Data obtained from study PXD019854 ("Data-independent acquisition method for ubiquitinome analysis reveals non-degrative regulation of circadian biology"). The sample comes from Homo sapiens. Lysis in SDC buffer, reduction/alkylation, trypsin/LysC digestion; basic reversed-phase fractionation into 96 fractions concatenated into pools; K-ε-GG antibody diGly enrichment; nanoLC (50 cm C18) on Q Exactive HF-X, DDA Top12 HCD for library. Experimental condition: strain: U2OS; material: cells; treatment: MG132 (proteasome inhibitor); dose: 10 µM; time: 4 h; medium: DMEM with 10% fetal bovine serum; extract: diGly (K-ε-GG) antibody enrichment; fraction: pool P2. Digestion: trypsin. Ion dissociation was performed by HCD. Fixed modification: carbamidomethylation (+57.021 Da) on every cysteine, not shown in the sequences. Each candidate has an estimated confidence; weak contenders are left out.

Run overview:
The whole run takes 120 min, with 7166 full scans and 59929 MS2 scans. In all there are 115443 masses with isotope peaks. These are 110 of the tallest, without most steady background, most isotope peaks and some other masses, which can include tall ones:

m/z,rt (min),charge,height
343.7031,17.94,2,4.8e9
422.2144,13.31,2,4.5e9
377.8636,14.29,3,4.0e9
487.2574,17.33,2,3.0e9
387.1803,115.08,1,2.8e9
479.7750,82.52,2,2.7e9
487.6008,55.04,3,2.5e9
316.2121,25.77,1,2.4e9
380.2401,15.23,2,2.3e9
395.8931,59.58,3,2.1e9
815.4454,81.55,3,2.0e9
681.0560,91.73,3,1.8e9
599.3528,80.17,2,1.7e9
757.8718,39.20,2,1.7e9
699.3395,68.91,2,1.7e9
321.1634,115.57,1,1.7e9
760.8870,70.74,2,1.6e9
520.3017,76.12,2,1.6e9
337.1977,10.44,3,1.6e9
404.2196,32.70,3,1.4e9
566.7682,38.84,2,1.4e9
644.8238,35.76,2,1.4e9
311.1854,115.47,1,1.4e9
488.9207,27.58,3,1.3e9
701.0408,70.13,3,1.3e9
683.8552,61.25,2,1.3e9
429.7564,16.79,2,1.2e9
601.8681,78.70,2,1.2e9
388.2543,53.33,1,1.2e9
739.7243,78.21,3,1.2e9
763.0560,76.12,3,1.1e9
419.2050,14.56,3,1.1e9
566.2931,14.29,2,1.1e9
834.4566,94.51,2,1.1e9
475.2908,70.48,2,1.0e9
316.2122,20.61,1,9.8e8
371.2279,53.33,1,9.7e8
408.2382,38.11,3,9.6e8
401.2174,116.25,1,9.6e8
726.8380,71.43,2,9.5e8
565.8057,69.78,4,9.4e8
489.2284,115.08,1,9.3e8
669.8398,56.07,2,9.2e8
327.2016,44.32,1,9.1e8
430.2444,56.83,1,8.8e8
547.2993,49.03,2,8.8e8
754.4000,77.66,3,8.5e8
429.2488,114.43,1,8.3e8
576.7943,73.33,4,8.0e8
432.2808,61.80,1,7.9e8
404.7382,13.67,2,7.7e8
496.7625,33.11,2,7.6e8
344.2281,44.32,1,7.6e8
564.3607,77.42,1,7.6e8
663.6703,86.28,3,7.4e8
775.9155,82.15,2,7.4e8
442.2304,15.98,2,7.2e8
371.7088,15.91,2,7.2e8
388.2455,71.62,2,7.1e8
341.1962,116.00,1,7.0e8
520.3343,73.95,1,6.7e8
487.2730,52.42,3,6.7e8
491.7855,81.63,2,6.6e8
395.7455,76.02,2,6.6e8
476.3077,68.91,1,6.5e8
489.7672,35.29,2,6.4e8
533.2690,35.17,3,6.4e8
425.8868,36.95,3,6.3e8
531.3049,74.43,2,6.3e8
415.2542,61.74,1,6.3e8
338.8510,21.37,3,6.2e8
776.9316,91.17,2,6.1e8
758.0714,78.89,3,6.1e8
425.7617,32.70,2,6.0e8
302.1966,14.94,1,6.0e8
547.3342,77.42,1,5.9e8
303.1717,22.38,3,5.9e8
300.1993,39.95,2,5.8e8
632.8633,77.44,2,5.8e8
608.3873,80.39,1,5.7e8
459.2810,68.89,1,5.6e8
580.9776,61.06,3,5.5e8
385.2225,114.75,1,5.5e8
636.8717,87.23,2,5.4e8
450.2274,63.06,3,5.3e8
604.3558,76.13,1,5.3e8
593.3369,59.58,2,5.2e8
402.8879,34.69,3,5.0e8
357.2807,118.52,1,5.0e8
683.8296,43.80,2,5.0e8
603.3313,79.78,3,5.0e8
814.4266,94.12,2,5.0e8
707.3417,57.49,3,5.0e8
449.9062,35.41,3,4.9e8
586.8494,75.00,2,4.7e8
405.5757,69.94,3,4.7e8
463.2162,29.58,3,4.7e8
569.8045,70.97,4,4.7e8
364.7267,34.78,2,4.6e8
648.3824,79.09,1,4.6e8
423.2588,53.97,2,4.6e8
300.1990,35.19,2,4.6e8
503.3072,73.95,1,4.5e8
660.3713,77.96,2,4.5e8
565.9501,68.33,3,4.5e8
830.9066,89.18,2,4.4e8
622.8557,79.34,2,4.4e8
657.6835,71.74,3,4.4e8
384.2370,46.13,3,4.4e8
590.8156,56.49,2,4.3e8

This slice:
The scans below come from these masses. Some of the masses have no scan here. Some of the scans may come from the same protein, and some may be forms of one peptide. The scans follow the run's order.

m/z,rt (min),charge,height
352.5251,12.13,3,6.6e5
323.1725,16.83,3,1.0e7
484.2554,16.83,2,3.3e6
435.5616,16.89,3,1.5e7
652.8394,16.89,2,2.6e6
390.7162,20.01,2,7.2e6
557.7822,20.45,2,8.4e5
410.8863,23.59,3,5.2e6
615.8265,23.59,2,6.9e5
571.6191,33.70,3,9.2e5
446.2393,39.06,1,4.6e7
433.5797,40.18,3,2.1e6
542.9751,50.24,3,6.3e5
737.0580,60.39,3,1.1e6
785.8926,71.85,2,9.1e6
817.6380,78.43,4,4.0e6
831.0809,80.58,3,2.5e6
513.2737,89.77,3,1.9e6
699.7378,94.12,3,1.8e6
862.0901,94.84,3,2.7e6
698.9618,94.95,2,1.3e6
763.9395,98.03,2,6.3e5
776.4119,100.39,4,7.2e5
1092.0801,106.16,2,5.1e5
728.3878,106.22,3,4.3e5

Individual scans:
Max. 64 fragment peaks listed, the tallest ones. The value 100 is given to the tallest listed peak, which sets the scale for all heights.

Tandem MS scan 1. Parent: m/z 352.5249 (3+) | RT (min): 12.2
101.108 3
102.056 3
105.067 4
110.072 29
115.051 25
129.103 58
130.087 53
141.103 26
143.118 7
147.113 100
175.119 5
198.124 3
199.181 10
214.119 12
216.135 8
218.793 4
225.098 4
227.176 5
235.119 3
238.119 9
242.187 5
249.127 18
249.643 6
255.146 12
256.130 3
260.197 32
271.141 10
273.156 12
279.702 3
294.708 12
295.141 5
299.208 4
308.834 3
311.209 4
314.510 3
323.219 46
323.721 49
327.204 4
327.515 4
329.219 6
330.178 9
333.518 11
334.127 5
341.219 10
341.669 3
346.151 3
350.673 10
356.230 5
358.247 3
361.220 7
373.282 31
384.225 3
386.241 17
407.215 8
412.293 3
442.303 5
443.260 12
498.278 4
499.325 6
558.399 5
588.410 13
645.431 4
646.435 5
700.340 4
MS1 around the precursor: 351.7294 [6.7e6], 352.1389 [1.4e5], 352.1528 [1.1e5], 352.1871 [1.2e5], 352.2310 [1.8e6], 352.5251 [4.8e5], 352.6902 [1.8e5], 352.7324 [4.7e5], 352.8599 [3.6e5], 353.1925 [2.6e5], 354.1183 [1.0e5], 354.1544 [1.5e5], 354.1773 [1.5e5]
Best candidate: K[GG]LSDHSVR
ID confidence: 0.90
Alternatives: -
Ions assigned: 110.072 Imm-H, 175.119 y1, 249.643 y4^2, 341.669 y6-H2O^2, 350.673 y6^2, 356.230 b2, 361.220 y3, 407.215 y7^2, 443.260 b3, 498.278 y4, 700.340 y6

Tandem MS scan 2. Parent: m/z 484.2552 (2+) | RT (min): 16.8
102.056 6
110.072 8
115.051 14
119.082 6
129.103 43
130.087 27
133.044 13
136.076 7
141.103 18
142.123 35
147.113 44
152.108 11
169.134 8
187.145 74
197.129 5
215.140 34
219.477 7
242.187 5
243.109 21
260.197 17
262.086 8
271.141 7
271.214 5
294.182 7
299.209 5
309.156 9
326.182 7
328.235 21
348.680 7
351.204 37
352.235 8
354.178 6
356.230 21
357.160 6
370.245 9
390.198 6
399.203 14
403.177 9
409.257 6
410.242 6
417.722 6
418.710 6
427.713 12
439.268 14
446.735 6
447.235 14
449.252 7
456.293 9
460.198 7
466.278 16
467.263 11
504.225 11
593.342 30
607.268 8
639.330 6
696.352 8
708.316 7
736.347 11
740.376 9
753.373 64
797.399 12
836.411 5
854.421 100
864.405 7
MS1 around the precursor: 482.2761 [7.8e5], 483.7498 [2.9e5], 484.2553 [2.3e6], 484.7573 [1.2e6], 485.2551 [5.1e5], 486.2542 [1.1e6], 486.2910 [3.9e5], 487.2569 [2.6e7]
Best candidate: ITCK[GG]GFK
ID confidence: 0.99
Alternatives: -
Ions assigned: 129.103 y1-H2O, 130.087 y1-NH3, 133.044 Imm-C(cam), 147.113 y1, 187.145 a2, 197.129 b2-H2O, 215.140 b2, 262.086 int. TC, 294.182 y2, 309.156 b4^2, 351.204 y3, 357.160 b3-H2O, 403.177 int. CK[GG], 418.710 y6-H2O^2, 427.713 y6^2, 447.235 int. K[GG]GF, 460.198 int. CK[GG]G, 504.225 int. TCK[GG], 593.342 y4, 607.268 int. CK[GG]GF, 736.347 y5-NH3, 753.373 y5, 836.411 y6-H2O, 854.421 y6

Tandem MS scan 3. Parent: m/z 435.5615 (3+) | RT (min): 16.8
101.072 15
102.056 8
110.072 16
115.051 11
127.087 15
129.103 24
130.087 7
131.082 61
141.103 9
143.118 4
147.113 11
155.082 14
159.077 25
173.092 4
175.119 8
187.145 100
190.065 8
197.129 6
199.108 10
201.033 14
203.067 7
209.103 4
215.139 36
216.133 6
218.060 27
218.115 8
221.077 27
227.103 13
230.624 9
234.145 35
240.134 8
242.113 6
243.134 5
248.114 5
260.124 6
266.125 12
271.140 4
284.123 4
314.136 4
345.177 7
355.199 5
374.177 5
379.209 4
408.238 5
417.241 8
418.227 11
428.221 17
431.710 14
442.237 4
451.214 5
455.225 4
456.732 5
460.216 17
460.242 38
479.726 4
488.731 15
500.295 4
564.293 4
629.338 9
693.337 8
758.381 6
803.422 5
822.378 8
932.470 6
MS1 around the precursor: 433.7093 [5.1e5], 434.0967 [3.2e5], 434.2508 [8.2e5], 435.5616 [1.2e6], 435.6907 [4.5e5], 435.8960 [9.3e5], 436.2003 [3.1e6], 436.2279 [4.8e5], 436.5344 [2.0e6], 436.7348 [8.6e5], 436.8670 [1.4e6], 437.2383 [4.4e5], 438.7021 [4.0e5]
Best candidate: SATLETK[GG]PESK
ID confidence: 0.99
Alternatives: -
Ions assigned: 102.056 Imm-E, 129.103 y1-H2O, 130.087 y1-NH3, 131.082 a2, 147.113 y1, 159.077 b2, 173.092 y3-H2O^2, 216.133 y2-H2O, 230.624 y4^2, 234.145 y2, 242.113 b3-H2O, 260.124 b3, 314.136 int. PES, 345.177 y3-H2O, 355.199 b4-H2O, 460.242 y4, 803.422 y6, 932.470 y7

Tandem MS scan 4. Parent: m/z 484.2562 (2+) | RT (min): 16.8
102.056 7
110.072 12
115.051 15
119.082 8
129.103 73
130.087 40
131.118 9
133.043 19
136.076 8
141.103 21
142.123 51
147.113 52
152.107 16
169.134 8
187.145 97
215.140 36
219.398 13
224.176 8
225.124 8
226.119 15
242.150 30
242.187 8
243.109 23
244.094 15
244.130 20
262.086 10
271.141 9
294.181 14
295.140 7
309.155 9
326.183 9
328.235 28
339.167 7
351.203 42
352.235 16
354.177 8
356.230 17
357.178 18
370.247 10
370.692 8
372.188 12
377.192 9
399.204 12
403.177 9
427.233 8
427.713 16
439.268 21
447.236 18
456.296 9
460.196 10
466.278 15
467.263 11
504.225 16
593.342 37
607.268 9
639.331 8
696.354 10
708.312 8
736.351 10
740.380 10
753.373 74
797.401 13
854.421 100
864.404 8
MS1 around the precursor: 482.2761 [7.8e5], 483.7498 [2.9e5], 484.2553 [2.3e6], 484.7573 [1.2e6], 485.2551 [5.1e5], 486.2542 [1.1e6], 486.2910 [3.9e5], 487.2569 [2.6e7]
The same precursor as scan 2 and at about the same time. Shared peaks include scan 2's b4^2, y1, y2, y3, y4, y5, y6 and y6^2.
Best candidate: ITCK[GG]GFK
ID confidence: 0.99
Alternatives: -
Ions assigned: 129.103 y1-H2O, 130.087 y1-NH3, 133.043 Imm-C(cam), 147.113 y1, 187.145 a2, 215.140 b2, 262.086 int. TC, 294.181 y2, 309.155 b4^2, 351.203 y3, 377.192 y5^2, 403.177 int. CK[GG], 427.713 y6^2, 447.236 int. K[GG]GF, 460.196 int. CK[GG]G, 504.225 int. TCK[GG], 593.342 y4, 607.268 int. CK[GG]GF, 736.351 y5-NH3, 753.373 y5, 854.421 y6

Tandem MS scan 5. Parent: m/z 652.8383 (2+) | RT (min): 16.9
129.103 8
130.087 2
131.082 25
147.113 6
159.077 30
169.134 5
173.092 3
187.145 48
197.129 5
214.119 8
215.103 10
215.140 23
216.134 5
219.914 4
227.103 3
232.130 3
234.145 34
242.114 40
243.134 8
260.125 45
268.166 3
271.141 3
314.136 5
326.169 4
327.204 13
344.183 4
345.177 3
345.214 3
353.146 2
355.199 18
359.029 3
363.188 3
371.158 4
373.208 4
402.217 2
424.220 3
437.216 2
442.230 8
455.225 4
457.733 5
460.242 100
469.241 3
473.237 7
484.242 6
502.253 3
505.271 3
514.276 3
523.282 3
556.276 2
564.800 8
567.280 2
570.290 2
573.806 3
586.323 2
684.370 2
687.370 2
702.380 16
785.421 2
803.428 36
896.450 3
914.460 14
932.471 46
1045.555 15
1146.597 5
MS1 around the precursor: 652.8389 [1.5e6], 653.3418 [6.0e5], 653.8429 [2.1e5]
Same neutral mass as scan 3, in a different charge state and at about the same time. The peaks in common include that scan's b2, b3, y1, y2, y4, y6 and y7.
Best candidate: SATLETK[GG]PESK
ID confidence: 0.99
Alternatives: -
Ions assigned: 129.103 y1-H2O, 130.087 y1-NH3, 131.082 a2, 147.113 y1, 159.077 b2, 173.092 int. AT, 187.145 int. TL-CO, 197.129 int. TL-H2O, 215.140 int. TL, 216.134 y2-H2O, 227.103 int. PE, 232.130 a3, 234.145 y2, 242.114 b3-H2O, 243.134 int. LE, 260.125 b3, 314.136 int. PES, 326.169 int. TLE-H2O, 344.183 int. TLE, 345.177 y3-H2O, 345.214 a4, 355.199 b4-H2O, 363.188 y3, 373.208 b4, 402.217 y6^2, 442.230 y4-H2O, 455.225 int. ETK[GG]-H2O, 457.733 y7-H2O^2, 460.242 y4, 469.241 int. K[GG]PE, 473.237 int. ETK[GG], 484.242 b5-H2O, 502.253 b5, 514.276 y8-H2O^2, 523.282 y8^2, 556.276 int. K[GG]PES, 564.800 y9-H2O^2, 570.290 int. ETK[GG]P, 573.806 y9^2, 586.323 int. LETK[GG], 684.370 y5-H2O, 702.380 y5, 785.421 y6-H2O, 803.428 y6, 914.460 y7-H2O, 932.471 y7, 1045.555 y8, 1146.597 y9

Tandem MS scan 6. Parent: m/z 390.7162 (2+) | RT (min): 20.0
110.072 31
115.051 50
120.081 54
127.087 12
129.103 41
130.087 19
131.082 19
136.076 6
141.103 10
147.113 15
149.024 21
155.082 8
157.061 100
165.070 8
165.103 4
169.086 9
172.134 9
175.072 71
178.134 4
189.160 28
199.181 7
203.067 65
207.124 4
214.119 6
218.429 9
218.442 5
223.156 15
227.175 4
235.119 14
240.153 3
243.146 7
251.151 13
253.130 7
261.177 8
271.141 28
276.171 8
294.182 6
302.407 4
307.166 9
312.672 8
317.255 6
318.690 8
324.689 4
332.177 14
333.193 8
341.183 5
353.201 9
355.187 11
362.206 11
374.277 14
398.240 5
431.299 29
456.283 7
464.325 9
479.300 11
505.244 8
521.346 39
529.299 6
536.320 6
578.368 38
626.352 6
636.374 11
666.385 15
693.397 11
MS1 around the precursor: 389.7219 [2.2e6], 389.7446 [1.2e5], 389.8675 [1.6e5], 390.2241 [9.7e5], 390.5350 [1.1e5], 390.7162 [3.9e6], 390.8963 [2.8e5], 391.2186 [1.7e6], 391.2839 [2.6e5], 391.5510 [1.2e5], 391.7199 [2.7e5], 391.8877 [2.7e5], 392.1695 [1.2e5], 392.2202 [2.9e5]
Best candidate: no reliable match

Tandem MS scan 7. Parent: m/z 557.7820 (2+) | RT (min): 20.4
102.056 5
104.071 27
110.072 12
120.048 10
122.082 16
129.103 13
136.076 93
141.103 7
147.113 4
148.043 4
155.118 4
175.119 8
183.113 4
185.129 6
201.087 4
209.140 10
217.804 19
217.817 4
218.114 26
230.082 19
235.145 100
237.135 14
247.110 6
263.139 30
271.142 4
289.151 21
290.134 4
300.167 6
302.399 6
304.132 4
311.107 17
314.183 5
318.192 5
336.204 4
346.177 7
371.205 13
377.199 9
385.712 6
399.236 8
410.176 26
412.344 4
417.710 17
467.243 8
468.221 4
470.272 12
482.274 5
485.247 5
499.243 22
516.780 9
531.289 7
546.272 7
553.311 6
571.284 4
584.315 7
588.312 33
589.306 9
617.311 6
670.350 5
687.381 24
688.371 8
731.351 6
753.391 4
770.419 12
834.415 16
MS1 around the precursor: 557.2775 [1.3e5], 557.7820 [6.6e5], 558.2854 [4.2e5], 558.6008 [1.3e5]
Best candidate: none found

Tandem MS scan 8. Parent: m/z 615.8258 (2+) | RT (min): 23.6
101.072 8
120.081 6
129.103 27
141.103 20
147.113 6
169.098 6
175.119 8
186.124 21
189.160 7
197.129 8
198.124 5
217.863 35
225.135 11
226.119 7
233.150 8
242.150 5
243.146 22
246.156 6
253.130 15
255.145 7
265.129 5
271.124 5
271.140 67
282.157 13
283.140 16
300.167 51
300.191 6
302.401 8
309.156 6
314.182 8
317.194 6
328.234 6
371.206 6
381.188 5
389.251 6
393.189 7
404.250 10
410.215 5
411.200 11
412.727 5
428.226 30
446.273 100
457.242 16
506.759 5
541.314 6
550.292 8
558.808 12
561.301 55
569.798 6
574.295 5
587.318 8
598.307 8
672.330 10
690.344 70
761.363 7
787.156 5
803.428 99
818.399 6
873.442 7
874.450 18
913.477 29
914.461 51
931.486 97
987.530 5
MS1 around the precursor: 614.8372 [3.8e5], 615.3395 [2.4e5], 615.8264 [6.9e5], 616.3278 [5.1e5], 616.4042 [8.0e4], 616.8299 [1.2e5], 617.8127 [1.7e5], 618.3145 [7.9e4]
Best candidate: K[GG]ANLEREEK
ID confidence: 0.98
Alternatives: -
Ions assigned: 129.103 y1-H2O, 147.113 y1, 314.182 b2, 410.215 b3-H2O, 411.200 b3-NH3, 428.226 b3, 541.314 b4, 561.301 y4, 672.330 y5-H2O, 690.344 y5, 803.428 y6

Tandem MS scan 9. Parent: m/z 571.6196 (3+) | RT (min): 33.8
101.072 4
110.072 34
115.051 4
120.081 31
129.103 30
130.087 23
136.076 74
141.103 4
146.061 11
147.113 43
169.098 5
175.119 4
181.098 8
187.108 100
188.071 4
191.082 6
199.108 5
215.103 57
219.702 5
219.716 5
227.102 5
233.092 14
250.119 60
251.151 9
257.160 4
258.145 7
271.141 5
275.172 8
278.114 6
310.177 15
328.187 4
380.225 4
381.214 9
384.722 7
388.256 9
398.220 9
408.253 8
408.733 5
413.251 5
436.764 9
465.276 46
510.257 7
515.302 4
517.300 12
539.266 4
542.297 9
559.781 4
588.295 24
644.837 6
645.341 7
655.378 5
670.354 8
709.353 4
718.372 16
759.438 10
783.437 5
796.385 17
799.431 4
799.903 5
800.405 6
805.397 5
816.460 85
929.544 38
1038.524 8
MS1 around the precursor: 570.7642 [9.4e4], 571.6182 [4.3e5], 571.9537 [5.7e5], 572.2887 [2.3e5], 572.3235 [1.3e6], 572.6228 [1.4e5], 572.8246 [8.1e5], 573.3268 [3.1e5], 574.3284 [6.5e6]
Best candidate: NYFLHK[GG]SAQEAYK
ID confidence: 0.99
Alternatives: -
Ions assigned: 101.072 Imm-Q, 110.072 Imm-H, 120.081 Imm-F, 129.103 y1-H2O, 130.087 y1-NH3, 136.076 Imm-Y, 147.113 y1, 250.119 a2, 278.114 b2, 310.177 y2, 381.214 y3, 398.220 int. FLH, 510.257 y4, 588.295 y9^2, 644.837 y10^2, 645.341 y10^2 M+1, 709.353 y6, 718.372 y11^2, 796.385 y7, 799.903 y12^2, 800.405 y12^2 M+1, 1038.524 y8

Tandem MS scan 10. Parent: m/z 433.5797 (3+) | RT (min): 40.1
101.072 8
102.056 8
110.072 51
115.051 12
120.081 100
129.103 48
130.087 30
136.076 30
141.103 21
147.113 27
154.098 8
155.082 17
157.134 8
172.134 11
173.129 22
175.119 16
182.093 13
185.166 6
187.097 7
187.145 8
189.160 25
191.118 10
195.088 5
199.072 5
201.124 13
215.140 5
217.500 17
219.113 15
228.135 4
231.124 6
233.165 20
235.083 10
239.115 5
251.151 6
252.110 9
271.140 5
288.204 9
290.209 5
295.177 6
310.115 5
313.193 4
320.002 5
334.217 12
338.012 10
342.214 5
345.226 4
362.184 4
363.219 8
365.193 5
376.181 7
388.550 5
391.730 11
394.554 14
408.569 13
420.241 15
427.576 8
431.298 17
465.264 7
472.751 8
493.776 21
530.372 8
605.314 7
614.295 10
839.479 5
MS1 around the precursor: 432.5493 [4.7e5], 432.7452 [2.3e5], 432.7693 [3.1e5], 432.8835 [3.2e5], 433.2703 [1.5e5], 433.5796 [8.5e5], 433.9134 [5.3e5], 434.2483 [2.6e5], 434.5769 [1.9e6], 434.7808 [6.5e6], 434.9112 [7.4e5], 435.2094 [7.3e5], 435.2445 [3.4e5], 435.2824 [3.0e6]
Best candidate: no confident match

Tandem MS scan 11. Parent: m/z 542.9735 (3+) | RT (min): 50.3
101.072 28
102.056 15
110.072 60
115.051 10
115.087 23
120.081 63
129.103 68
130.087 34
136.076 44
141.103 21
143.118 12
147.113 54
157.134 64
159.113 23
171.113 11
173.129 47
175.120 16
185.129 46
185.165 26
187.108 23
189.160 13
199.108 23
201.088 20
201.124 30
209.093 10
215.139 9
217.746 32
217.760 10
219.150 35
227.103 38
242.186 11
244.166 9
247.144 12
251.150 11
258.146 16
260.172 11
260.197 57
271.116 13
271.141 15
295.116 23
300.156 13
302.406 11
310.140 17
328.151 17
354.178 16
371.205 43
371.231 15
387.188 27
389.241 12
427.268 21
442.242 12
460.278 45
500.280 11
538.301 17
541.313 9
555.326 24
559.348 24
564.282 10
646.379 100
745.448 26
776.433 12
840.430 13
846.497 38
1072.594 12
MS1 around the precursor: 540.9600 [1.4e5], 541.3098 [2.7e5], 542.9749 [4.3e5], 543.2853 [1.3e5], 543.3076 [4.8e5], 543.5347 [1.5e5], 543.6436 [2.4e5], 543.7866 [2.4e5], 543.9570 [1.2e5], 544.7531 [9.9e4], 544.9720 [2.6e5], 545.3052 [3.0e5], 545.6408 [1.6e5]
Best candidate: LAK[GG]QPETVSVAELK
ID confidence: 0.99
Alternatives: -
Ions assigned: 101.072 Imm-Q, 102.056 Imm-E, 129.103 y1-H2O, 130.087 y1-NH3, 147.113 y1, 157.134 a2, 185.129 b2, 242.186 y2-H2O, 258.146 int. SVA, 260.197 y2, 300.156 int. VAE, 310.140 int. PET-H2O, 328.151 int. PET, 371.231 y3-H2O, 387.188 int. SVAE, 389.241 y3, 427.268 b3, 442.242 int. AK[GG]Q, 460.278 y4, 538.301 b4-NH3, 555.326 b4, 559.348 y5, 646.379 y6, 745.448 y7, 846.497 y8, 1072.594 y10

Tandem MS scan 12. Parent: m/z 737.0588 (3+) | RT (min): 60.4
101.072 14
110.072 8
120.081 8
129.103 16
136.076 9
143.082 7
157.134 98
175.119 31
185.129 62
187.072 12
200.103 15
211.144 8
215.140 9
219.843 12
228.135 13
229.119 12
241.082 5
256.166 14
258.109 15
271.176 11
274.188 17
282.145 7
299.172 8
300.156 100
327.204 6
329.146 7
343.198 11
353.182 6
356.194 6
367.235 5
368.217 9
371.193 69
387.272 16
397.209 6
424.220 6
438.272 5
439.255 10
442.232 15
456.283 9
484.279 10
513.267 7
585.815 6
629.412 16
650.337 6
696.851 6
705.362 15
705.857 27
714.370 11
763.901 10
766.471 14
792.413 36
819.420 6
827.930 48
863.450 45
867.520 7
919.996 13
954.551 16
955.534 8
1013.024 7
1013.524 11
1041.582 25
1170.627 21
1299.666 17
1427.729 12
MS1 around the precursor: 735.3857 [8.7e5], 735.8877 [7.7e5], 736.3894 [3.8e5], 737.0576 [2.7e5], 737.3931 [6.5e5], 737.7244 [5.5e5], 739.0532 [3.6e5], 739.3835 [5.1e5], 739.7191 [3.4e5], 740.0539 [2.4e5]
Best candidate: no reliable match

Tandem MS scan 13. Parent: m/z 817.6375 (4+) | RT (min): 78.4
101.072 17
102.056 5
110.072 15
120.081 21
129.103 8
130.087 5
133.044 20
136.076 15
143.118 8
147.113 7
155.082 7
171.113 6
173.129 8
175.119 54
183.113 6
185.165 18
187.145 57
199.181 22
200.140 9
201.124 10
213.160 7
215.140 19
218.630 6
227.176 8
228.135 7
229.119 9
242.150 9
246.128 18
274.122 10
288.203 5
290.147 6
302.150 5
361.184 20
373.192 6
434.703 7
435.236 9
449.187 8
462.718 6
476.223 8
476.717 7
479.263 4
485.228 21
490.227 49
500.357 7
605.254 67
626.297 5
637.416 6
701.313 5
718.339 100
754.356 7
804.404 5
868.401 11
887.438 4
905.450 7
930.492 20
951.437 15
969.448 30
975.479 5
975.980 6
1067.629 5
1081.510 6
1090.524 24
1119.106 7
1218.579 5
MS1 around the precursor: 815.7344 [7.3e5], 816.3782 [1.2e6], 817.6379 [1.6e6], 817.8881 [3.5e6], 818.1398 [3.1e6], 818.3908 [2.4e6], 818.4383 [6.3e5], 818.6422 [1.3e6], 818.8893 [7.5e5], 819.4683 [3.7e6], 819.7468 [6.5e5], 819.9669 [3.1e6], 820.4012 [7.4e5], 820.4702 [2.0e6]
Best candidate: LLDHM[Oxidation]QNTPGFM[Oxidation]YK[GG]NLQCLVIDEADR
ID confidence: 0.99
Alternatives: -
Ions assigned: 101.072 Imm-Q, 102.056 Imm-E, 110.072 Imm-H, 120.081 Imm-F, 133.044 Imm-C(cam), 136.076 Imm-Y, 155.082 int. PG, 175.119 y1, 185.165 int. LV-CO, 199.181 a2, 200.140 int. NL-CO, 201.124 int. LD-CO, 213.160 int. LV, 227.176 b2, 228.135 int. NL, 229.119 int. LD, 242.150 int. LQ, 246.128 int. CL-CO, 274.122 int. CL, 290.147 y2, 302.150 int. PGF, 361.184 y3, 373.192 int. CLV, 434.703 b7^2, 449.187 int. PGFM[Oxidation], 476.223 b8-H2O^2, 476.717 b8-NH3^2, 479.263 b4, 485.228 b8^2, 490.227 y4, 605.254 y5, 626.297 b5, 701.313 y6-NH3, 718.339 y6, 754.356 b6, 804.404 b7-CH4SO, 868.401 b7, 905.450 b8-CH4SO, 930.492 y8, 951.437 b8-H2O, 969.448 b8, 1090.524 y9, 1218.579 y10

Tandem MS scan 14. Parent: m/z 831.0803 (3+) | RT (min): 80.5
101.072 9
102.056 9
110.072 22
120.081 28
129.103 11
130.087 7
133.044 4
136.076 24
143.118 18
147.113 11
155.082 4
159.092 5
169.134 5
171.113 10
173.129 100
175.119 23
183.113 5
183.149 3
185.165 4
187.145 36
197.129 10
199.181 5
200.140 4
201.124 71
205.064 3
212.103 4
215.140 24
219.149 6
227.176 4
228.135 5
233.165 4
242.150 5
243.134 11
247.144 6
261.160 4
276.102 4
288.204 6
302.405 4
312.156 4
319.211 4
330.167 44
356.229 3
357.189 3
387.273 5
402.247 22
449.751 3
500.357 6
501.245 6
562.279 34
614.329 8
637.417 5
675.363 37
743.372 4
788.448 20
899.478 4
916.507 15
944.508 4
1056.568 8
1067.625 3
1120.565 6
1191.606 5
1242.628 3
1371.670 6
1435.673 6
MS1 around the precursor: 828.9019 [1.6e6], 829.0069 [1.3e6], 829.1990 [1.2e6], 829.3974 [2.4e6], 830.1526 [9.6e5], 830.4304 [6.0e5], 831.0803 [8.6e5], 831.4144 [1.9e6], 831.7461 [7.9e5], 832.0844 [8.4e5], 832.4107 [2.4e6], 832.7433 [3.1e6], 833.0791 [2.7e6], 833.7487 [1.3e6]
Best candidate: SLEIGSNK[GG]IEDAGM[Oxidation]QLLCGGLR
ID confidence: 0.99
Alternatives: -
Ions assigned: 101.072 Imm-Q, 102.056 Imm-E, 133.044 Imm-C(cam), 143.118 int. IG-CO, 171.113 int. IG, 173.129 a2, 175.119 y1, 183.113 b2-H2O, 199.181 int. LL-CO, 201.124 b2, 205.064 int. GM[Oxidation], 215.140 int. LE-CO, 227.176 int. LL, 228.135 int. GGL, 242.150 int. QL, 243.134 int. LE, 276.102 int. M[Oxidation]Q, 288.204 y2, 312.156 b3-H2O, 330.167 b3, 356.229 int. K[GG]I, 357.189 int. NK[GG], 402.247 y4, 501.245 int. GSNK[GG], 562.279 y5, 675.363 y6, 788.448 y7, 899.478 y8-NH3, 916.507 y8, 1056.568 b9, 1120.565 y10, 1191.606 y11, 1242.628 y12-CH4SO, 1371.670 b12, 1435.673 y13

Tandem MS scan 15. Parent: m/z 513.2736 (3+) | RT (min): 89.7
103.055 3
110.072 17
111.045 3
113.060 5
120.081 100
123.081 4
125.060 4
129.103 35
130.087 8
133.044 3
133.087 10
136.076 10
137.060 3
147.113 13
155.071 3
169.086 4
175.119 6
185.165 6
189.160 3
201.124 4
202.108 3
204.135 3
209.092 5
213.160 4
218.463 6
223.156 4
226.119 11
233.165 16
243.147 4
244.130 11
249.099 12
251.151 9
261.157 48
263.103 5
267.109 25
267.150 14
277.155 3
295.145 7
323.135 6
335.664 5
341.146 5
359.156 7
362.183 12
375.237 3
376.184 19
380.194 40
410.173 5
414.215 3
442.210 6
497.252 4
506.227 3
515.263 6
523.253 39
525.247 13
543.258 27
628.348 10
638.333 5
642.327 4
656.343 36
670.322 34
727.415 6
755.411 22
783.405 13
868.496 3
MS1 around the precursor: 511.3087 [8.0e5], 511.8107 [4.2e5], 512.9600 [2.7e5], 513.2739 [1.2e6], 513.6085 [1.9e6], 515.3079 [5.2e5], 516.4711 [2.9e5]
Best candidate: EHLYLVLFFDNK
ID confidence: 0.99
Alternatives: -
Ions assigned: 110.072 Imm-H, 120.081 Imm-F, 129.103 y1-H2O, 130.087 y1-NH3, 136.076 Imm-Y, 147.113 y1, 185.165 int. LV-CO, 213.160 int. LV, 223.156 int. HL-CO, 243.147 y2-H2O, 244.130 y2-NH3, 249.099 b2-H2O, 251.151 int. HL, 261.157 y2, 263.103 int. FD, 267.109 b2, 267.150 int. FF-CO, 277.155 int. LY, 295.145 int. FF, 335.664 y5^2, 359.156 y3-NH3, 362.183 b3-H2O, 376.184 y3, 380.194 b3, 410.173 int. FFD, 414.215 int. HLY, 506.227 y4-NH3, 515.263 a4, 523.253 y4, 525.247 b4-H2O, 543.258 b4, 628.348 a5, 638.333 b5-H2O, 656.343 b5, 670.322 y5, 727.415 a6, 755.411 b6, 783.405 y6, 868.496 b7

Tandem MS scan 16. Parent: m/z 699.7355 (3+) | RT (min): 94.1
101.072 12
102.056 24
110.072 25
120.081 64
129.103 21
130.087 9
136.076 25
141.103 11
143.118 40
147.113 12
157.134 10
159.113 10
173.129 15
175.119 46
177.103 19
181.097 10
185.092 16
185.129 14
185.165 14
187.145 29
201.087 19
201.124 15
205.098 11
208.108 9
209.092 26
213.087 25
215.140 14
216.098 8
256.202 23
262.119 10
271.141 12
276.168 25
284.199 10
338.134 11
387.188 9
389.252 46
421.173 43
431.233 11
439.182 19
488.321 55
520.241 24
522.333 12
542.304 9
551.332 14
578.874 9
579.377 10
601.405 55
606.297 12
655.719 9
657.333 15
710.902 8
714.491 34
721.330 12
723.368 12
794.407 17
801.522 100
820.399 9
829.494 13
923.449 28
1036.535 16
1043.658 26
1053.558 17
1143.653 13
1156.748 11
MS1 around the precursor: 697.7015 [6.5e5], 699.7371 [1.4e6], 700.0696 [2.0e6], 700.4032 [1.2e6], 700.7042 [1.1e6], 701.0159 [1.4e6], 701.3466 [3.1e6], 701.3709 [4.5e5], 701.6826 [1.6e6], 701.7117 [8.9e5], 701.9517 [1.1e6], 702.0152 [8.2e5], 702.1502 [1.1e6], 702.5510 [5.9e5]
Best candidate: QPETVSVAELK[GG]SLLVLTR
ID confidence: 0.99
Alternatives: -
Ions assigned: 101.072 a1, 102.056 Imm-E, 173.129 int. TV-CO, 175.119 y1, 187.145 int. LT-CO, 201.087 int. AE, 201.124 int. TV, 208.108 b2-H2O, 209.092 b2-NH3, 215.140 int. LT, 276.168 y2, 338.134 b3-NH3, 387.188 int. SVAE, 389.252 y3, 439.182 b4-NH3, 488.321 y4, 522.333 y8^2, 578.874 y9^2, 579.377 y9^2 M+1, 601.405 y5, 714.491 y6, 723.368 b7-H2O, 794.407 b8-H2O, 801.522 y7, 923.449 b9-H2O, 1036.535 b10-H2O, 1043.658 y8, 1156.748 y9

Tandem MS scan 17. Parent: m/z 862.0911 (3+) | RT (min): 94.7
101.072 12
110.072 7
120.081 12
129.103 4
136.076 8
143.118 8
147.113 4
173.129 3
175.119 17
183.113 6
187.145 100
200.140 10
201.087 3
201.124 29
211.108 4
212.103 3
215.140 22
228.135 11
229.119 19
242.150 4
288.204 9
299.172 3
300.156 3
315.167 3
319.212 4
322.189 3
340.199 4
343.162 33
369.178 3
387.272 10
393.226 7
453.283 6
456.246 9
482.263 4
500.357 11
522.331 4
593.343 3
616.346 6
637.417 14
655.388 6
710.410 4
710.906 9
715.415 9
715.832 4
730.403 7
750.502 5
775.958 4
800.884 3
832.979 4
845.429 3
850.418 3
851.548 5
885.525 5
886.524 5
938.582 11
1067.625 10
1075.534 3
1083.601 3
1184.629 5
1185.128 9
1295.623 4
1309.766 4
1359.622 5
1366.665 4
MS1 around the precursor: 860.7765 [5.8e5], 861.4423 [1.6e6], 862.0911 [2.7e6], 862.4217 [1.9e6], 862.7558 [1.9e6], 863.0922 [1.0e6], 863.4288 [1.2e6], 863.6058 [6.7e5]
Best candidate: DLNLAGTAEVGLAGYFM[Oxidation]DHTVAFR
ID confidence: 0.99
Alternatives: -
Ions assigned: 110.072 Imm-H, 120.081 Imm-F, 136.076 Imm-Y, 175.119 y1, 201.124 a2, 211.108 b2-H2O, 229.119 b2, 242.150 int. LAG, 299.172 int. NLA, 300.156 int. AEV, 315.167 a3, 322.189 y2, 343.162 b3, 393.226 y3, 456.246 b4, 593.343 y5, 715.832 y12^2, 730.403 y6, 800.884 y14^2, 845.429 y7, 850.418 y15^2, 1075.534 y9-CH4SO, 1295.623 y11-CH4SO, 1359.622 y11, 1366.665 y12-CH4SO

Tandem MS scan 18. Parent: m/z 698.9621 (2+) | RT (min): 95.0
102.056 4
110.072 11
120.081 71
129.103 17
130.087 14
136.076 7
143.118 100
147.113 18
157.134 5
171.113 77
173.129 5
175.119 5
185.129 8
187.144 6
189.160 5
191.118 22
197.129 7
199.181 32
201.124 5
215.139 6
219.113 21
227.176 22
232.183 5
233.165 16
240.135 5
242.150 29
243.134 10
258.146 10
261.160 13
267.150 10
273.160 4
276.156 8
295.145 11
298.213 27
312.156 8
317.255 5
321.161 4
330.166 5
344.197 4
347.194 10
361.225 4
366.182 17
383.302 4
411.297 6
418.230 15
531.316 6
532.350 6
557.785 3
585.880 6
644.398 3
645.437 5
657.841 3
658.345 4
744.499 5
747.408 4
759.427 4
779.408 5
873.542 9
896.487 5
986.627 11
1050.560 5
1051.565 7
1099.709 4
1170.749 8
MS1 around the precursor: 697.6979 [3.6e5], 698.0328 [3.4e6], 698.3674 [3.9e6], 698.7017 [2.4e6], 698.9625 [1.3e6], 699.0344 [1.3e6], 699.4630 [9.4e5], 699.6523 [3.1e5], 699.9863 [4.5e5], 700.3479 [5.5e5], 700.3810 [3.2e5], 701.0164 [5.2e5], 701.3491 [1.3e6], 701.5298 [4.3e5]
Best candidate: not identified
Part of the spectrum fits: AVAFFLESIAM[Oxidation]HDIIAAEK [z=3] - 147.113 y1, 171.113 b2, 242.150 b3, 276.156 y2, 347.194 y3, 418.230 y4, 531.316 y5, 644.398 y6, 759.427 y7, 896.487 y8

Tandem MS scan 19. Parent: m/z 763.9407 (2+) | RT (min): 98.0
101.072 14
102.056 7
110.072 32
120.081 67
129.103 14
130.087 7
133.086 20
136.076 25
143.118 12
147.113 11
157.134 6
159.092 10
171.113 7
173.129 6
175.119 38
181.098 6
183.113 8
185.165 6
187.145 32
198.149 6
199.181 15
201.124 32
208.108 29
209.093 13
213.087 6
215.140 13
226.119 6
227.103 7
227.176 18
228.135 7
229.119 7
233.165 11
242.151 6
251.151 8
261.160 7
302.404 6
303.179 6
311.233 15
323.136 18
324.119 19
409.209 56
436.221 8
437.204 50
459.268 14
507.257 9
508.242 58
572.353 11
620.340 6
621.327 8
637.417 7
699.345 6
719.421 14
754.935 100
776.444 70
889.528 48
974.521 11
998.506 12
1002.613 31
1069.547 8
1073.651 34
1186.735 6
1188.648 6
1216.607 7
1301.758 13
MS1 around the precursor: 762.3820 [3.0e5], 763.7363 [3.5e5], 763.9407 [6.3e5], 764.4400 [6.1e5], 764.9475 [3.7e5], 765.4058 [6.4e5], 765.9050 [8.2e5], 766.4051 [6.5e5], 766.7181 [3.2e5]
Best candidate: QPDIALLGFLGVQR
ID confidence: 0.99
Alternatives: -
Ions assigned: 101.072 a1, 120.081 Imm-F, 143.118 int. LG-CO, 171.113 int. LG, 175.119 y1, 199.181 int. LL-CO, 201.124 int. DI-CO, 208.108 b2-H2O, 209.093 b2-NH3, 213.087 int. PD, 226.119 b2, 227.176 int. LL, 228.135 int. VQ, 229.119 int. DI, 233.165 int. FL-CO, 261.160 int. FL, 303.179 y2, 323.136 b3-H2O, 324.119 b3-NH3, 436.221 b4-H2O, 437.204 b4-NH3, 459.268 y4, 507.257 b5-H2O, 508.242 b5-NH3, 572.353 y5, 620.340 b6-H2O, 621.327 b6-NH3, 719.421 y6, 754.935 p-H2O^2, 776.444 y7, 889.528 y8, 1002.613 y9, 1073.651 y10, 1186.735 y11, 1301.758 y12

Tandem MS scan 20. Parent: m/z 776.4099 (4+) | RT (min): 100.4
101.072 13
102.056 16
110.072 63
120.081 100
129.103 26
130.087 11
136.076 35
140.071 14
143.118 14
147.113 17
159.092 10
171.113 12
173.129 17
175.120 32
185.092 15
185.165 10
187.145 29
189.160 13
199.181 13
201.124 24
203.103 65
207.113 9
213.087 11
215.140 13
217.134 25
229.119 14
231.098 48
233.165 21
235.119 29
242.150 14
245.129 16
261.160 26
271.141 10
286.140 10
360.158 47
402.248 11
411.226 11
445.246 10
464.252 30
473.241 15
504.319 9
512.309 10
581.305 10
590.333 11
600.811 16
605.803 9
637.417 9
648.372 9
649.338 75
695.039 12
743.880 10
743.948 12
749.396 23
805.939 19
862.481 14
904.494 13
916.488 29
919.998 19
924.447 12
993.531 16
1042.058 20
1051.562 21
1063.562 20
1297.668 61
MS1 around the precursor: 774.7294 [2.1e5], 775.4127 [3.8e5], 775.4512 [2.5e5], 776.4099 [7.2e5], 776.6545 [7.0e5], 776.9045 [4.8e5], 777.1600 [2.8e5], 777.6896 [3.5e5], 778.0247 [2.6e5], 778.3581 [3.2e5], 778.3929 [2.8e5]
Best candidate: TEEAK[GG]LSFPFDLLSLPHFSGEQIVQR
ID confidence: 0.90
Alternatives: -
Ions assigned: 101.072 Imm-Q, 102.056 Imm-E, 110.072 Imm-H, 120.081 Imm-F, 173.129 int. LS-CO, 175.120 y1, 201.124 int. LS, 203.103 a2, 213.087 b2-H2O, 217.134 int. FP-CO, 229.119 int. DL, 231.098 b2, 235.119 int. PH, 242.150 int. QI, 245.129 int. FP, 360.158 int. PFD, 402.248 y3, 445.246 int. LSFP, 473.241 int. PFDL, 590.333 int. K[GG]LSF, 600.811 y10^2, 649.338 y11^2, 695.039 y18^3, 749.396 y13^2, 805.939 y14^2, 862.481 y15^2, 916.488 y8, 919.998 y16^2, 993.531 y17^2, 1042.058 y18^2, 1063.562 y9, 1297.668 y11

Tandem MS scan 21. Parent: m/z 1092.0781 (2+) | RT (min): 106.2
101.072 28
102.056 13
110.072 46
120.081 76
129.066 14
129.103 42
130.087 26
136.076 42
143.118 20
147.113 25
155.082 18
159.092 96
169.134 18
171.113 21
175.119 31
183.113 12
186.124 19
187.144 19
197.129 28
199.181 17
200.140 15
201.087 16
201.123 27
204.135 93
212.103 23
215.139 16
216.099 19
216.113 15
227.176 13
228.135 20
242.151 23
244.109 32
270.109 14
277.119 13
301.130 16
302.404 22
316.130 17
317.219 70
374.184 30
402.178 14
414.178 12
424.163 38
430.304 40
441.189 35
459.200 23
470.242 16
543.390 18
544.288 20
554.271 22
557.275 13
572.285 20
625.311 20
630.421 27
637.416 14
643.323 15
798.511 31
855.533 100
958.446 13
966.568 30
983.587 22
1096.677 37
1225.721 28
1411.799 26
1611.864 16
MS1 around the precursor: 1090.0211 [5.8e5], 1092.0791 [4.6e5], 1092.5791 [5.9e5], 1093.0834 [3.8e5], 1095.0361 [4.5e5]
Best candidate: SAGWGLAEWELQGPASLLLGK
ID confidence: 0.99
Alternatives: -
Ions assigned: 101.072 Imm-Q, 102.056 Imm-E, 129.066 int. AG, 129.103 y1-H2O, 130.087 y1-NH3, 143.118 int. GL-CO, 147.113 y1, 155.082 int. GP, 159.092 Imm-W, 171.113 int. GL, 183.113 int. SL-H2O, 186.124 y2-H2O, 199.181 int. LL-CO, 201.087 int. AE, 201.123 int. SL, 204.135 y2, 216.099 b3, 216.113 int. GW-CO, 227.176 int. LL, 242.151 int. LQ, 244.109 int. GW, 301.130 int. GWG, 316.130 int. EW, 317.219 y3, 374.184 a4, 402.178 b4, 430.304 y4, 441.189 b5-H2O, 459.200 b5, 543.390 y5, 544.288 a6, 554.271 b6-H2O, 557.275 int. WELQ, 572.285 b6, 625.311 b7-H2O, 630.421 y6, 643.323 b7, 798.511 y8, 855.533 y9, 958.446 b9, 966.568 y10-NH3, 983.587 y10, 1096.677 y11, 1225.721 y12, 1411.799 y13

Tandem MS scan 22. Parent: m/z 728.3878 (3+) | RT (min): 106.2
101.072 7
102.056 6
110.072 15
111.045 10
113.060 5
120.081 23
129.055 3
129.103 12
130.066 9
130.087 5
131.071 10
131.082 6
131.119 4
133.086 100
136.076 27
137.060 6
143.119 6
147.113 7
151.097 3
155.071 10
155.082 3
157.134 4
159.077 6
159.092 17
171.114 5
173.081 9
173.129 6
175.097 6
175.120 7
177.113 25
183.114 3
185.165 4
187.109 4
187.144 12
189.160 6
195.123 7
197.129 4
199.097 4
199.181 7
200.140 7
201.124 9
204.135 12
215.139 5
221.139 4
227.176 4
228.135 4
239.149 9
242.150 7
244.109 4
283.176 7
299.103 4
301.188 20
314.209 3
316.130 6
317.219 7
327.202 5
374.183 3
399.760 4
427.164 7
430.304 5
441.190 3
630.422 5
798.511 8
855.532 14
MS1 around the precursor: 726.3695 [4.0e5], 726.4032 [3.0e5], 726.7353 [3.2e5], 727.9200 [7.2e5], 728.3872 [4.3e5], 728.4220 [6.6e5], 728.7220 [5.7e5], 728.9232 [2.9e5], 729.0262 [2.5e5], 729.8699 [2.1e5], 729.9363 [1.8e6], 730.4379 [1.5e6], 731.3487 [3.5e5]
The same neutral mass as scan 21, in a different charge state and at about the same time. Shared peaks include scan 21's y1, y2, y3, y4, y6, y8 and y9.
Best candidate: SAGWGLAEWELQGPASLLLGK
ID confidence: 0.90
Alternatives: -
Ions assigned: 101.072 Imm-Q, 102.056 Imm-E, 129.103 y1-H2O, 130.087 y1-NH3, 131.082 a2, 147.113 y1, 159.077 b2, 159.092 Imm-W, 187.109 y2-NH3, 204.135 y2, 317.219 y3, 399.760 y8^2, 430.304 y4, 441.190 b5-H2O, 630.422 y6, 798.511 y8, 855.532 y9

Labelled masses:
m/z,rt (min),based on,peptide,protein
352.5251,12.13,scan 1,K[GG]LSDHSVR,ALS2
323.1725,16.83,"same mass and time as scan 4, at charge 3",ITCK[GG]GFK,ZMYM1
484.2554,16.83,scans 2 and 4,ITCK[GG]GFK,ZMYM1
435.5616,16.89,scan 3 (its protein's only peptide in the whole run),SATLETK[GG]PESK,IFNGR1 (rests on one peptide)
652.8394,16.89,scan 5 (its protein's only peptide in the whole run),SATLETK[GG]PESK,IFNGR1 (rests on one peptide)
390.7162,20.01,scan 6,no label,-
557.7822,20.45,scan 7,no label,-
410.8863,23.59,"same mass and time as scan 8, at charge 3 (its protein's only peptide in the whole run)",K[GG]ANLEREEK,SPATA17 (rests on one peptide)
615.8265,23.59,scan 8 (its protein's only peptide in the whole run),K[GG]ANLEREEK,SPATA17 (rests on one peptide)
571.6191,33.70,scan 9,NYFLHK[GG]SAQEAYK,DDX18
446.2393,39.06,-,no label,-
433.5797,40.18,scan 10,no label,-
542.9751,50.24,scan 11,LAK[GG]QPETVSVAELK,MTBP
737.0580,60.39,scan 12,no label,-
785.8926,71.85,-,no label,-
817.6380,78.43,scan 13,LLDHM[Oxidation]QNTPGFM[Oxidation]YK[GG]NLQCLVIDEADR,DDX18
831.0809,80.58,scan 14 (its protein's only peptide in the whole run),SLEIGSNK[GG]IEDAGM[Oxidation]QLLCGGLR,NLRP11 (rests on one peptide)
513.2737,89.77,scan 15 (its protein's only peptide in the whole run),EHLYLVLFFDNK,BRPF1 (rests on one peptide)
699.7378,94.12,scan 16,QPETVSVAELK[GG]SLLVLTR,MTBP
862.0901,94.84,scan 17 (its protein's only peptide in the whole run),DLNLAGTAEVGLAGYFM[Oxidation]DHTVAFR,SARS2 (rests on one peptide)
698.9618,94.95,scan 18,no label,-
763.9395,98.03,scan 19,QPDIALLGFLGVQR,ALS2
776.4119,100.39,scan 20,TEEAK[GG]LSFPFDLLSLPHFSGEQIVQR,MTBP
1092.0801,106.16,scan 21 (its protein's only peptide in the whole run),SAGWGLAEWELQGPASLLLGK,PHETA2 (rests on one peptide)
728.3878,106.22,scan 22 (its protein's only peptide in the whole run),SAGWGLAEWELQGPASLLLGK,PHETA2 (rests on one peptide)

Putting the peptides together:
- Scans 1 and 19: 2 peptides of Alsin (ALS2, Q96Q42). These scans cover residues 351-358 and 1514-1527 of its 1657 residues.
- Scans 9 and 13: 2 peptides of ATP-dependent RNA helicase DDX18 (DDX18, Q9NVP1). These scans cover residues 312-337 and 572-584 of its 670 residues.
- Scans 11, 16 and 20: 3 peptides of Mdm2-binding protein (MTBP, Q96DY7). These scans cover residues 441-466 and 487-507 of its 904 residues.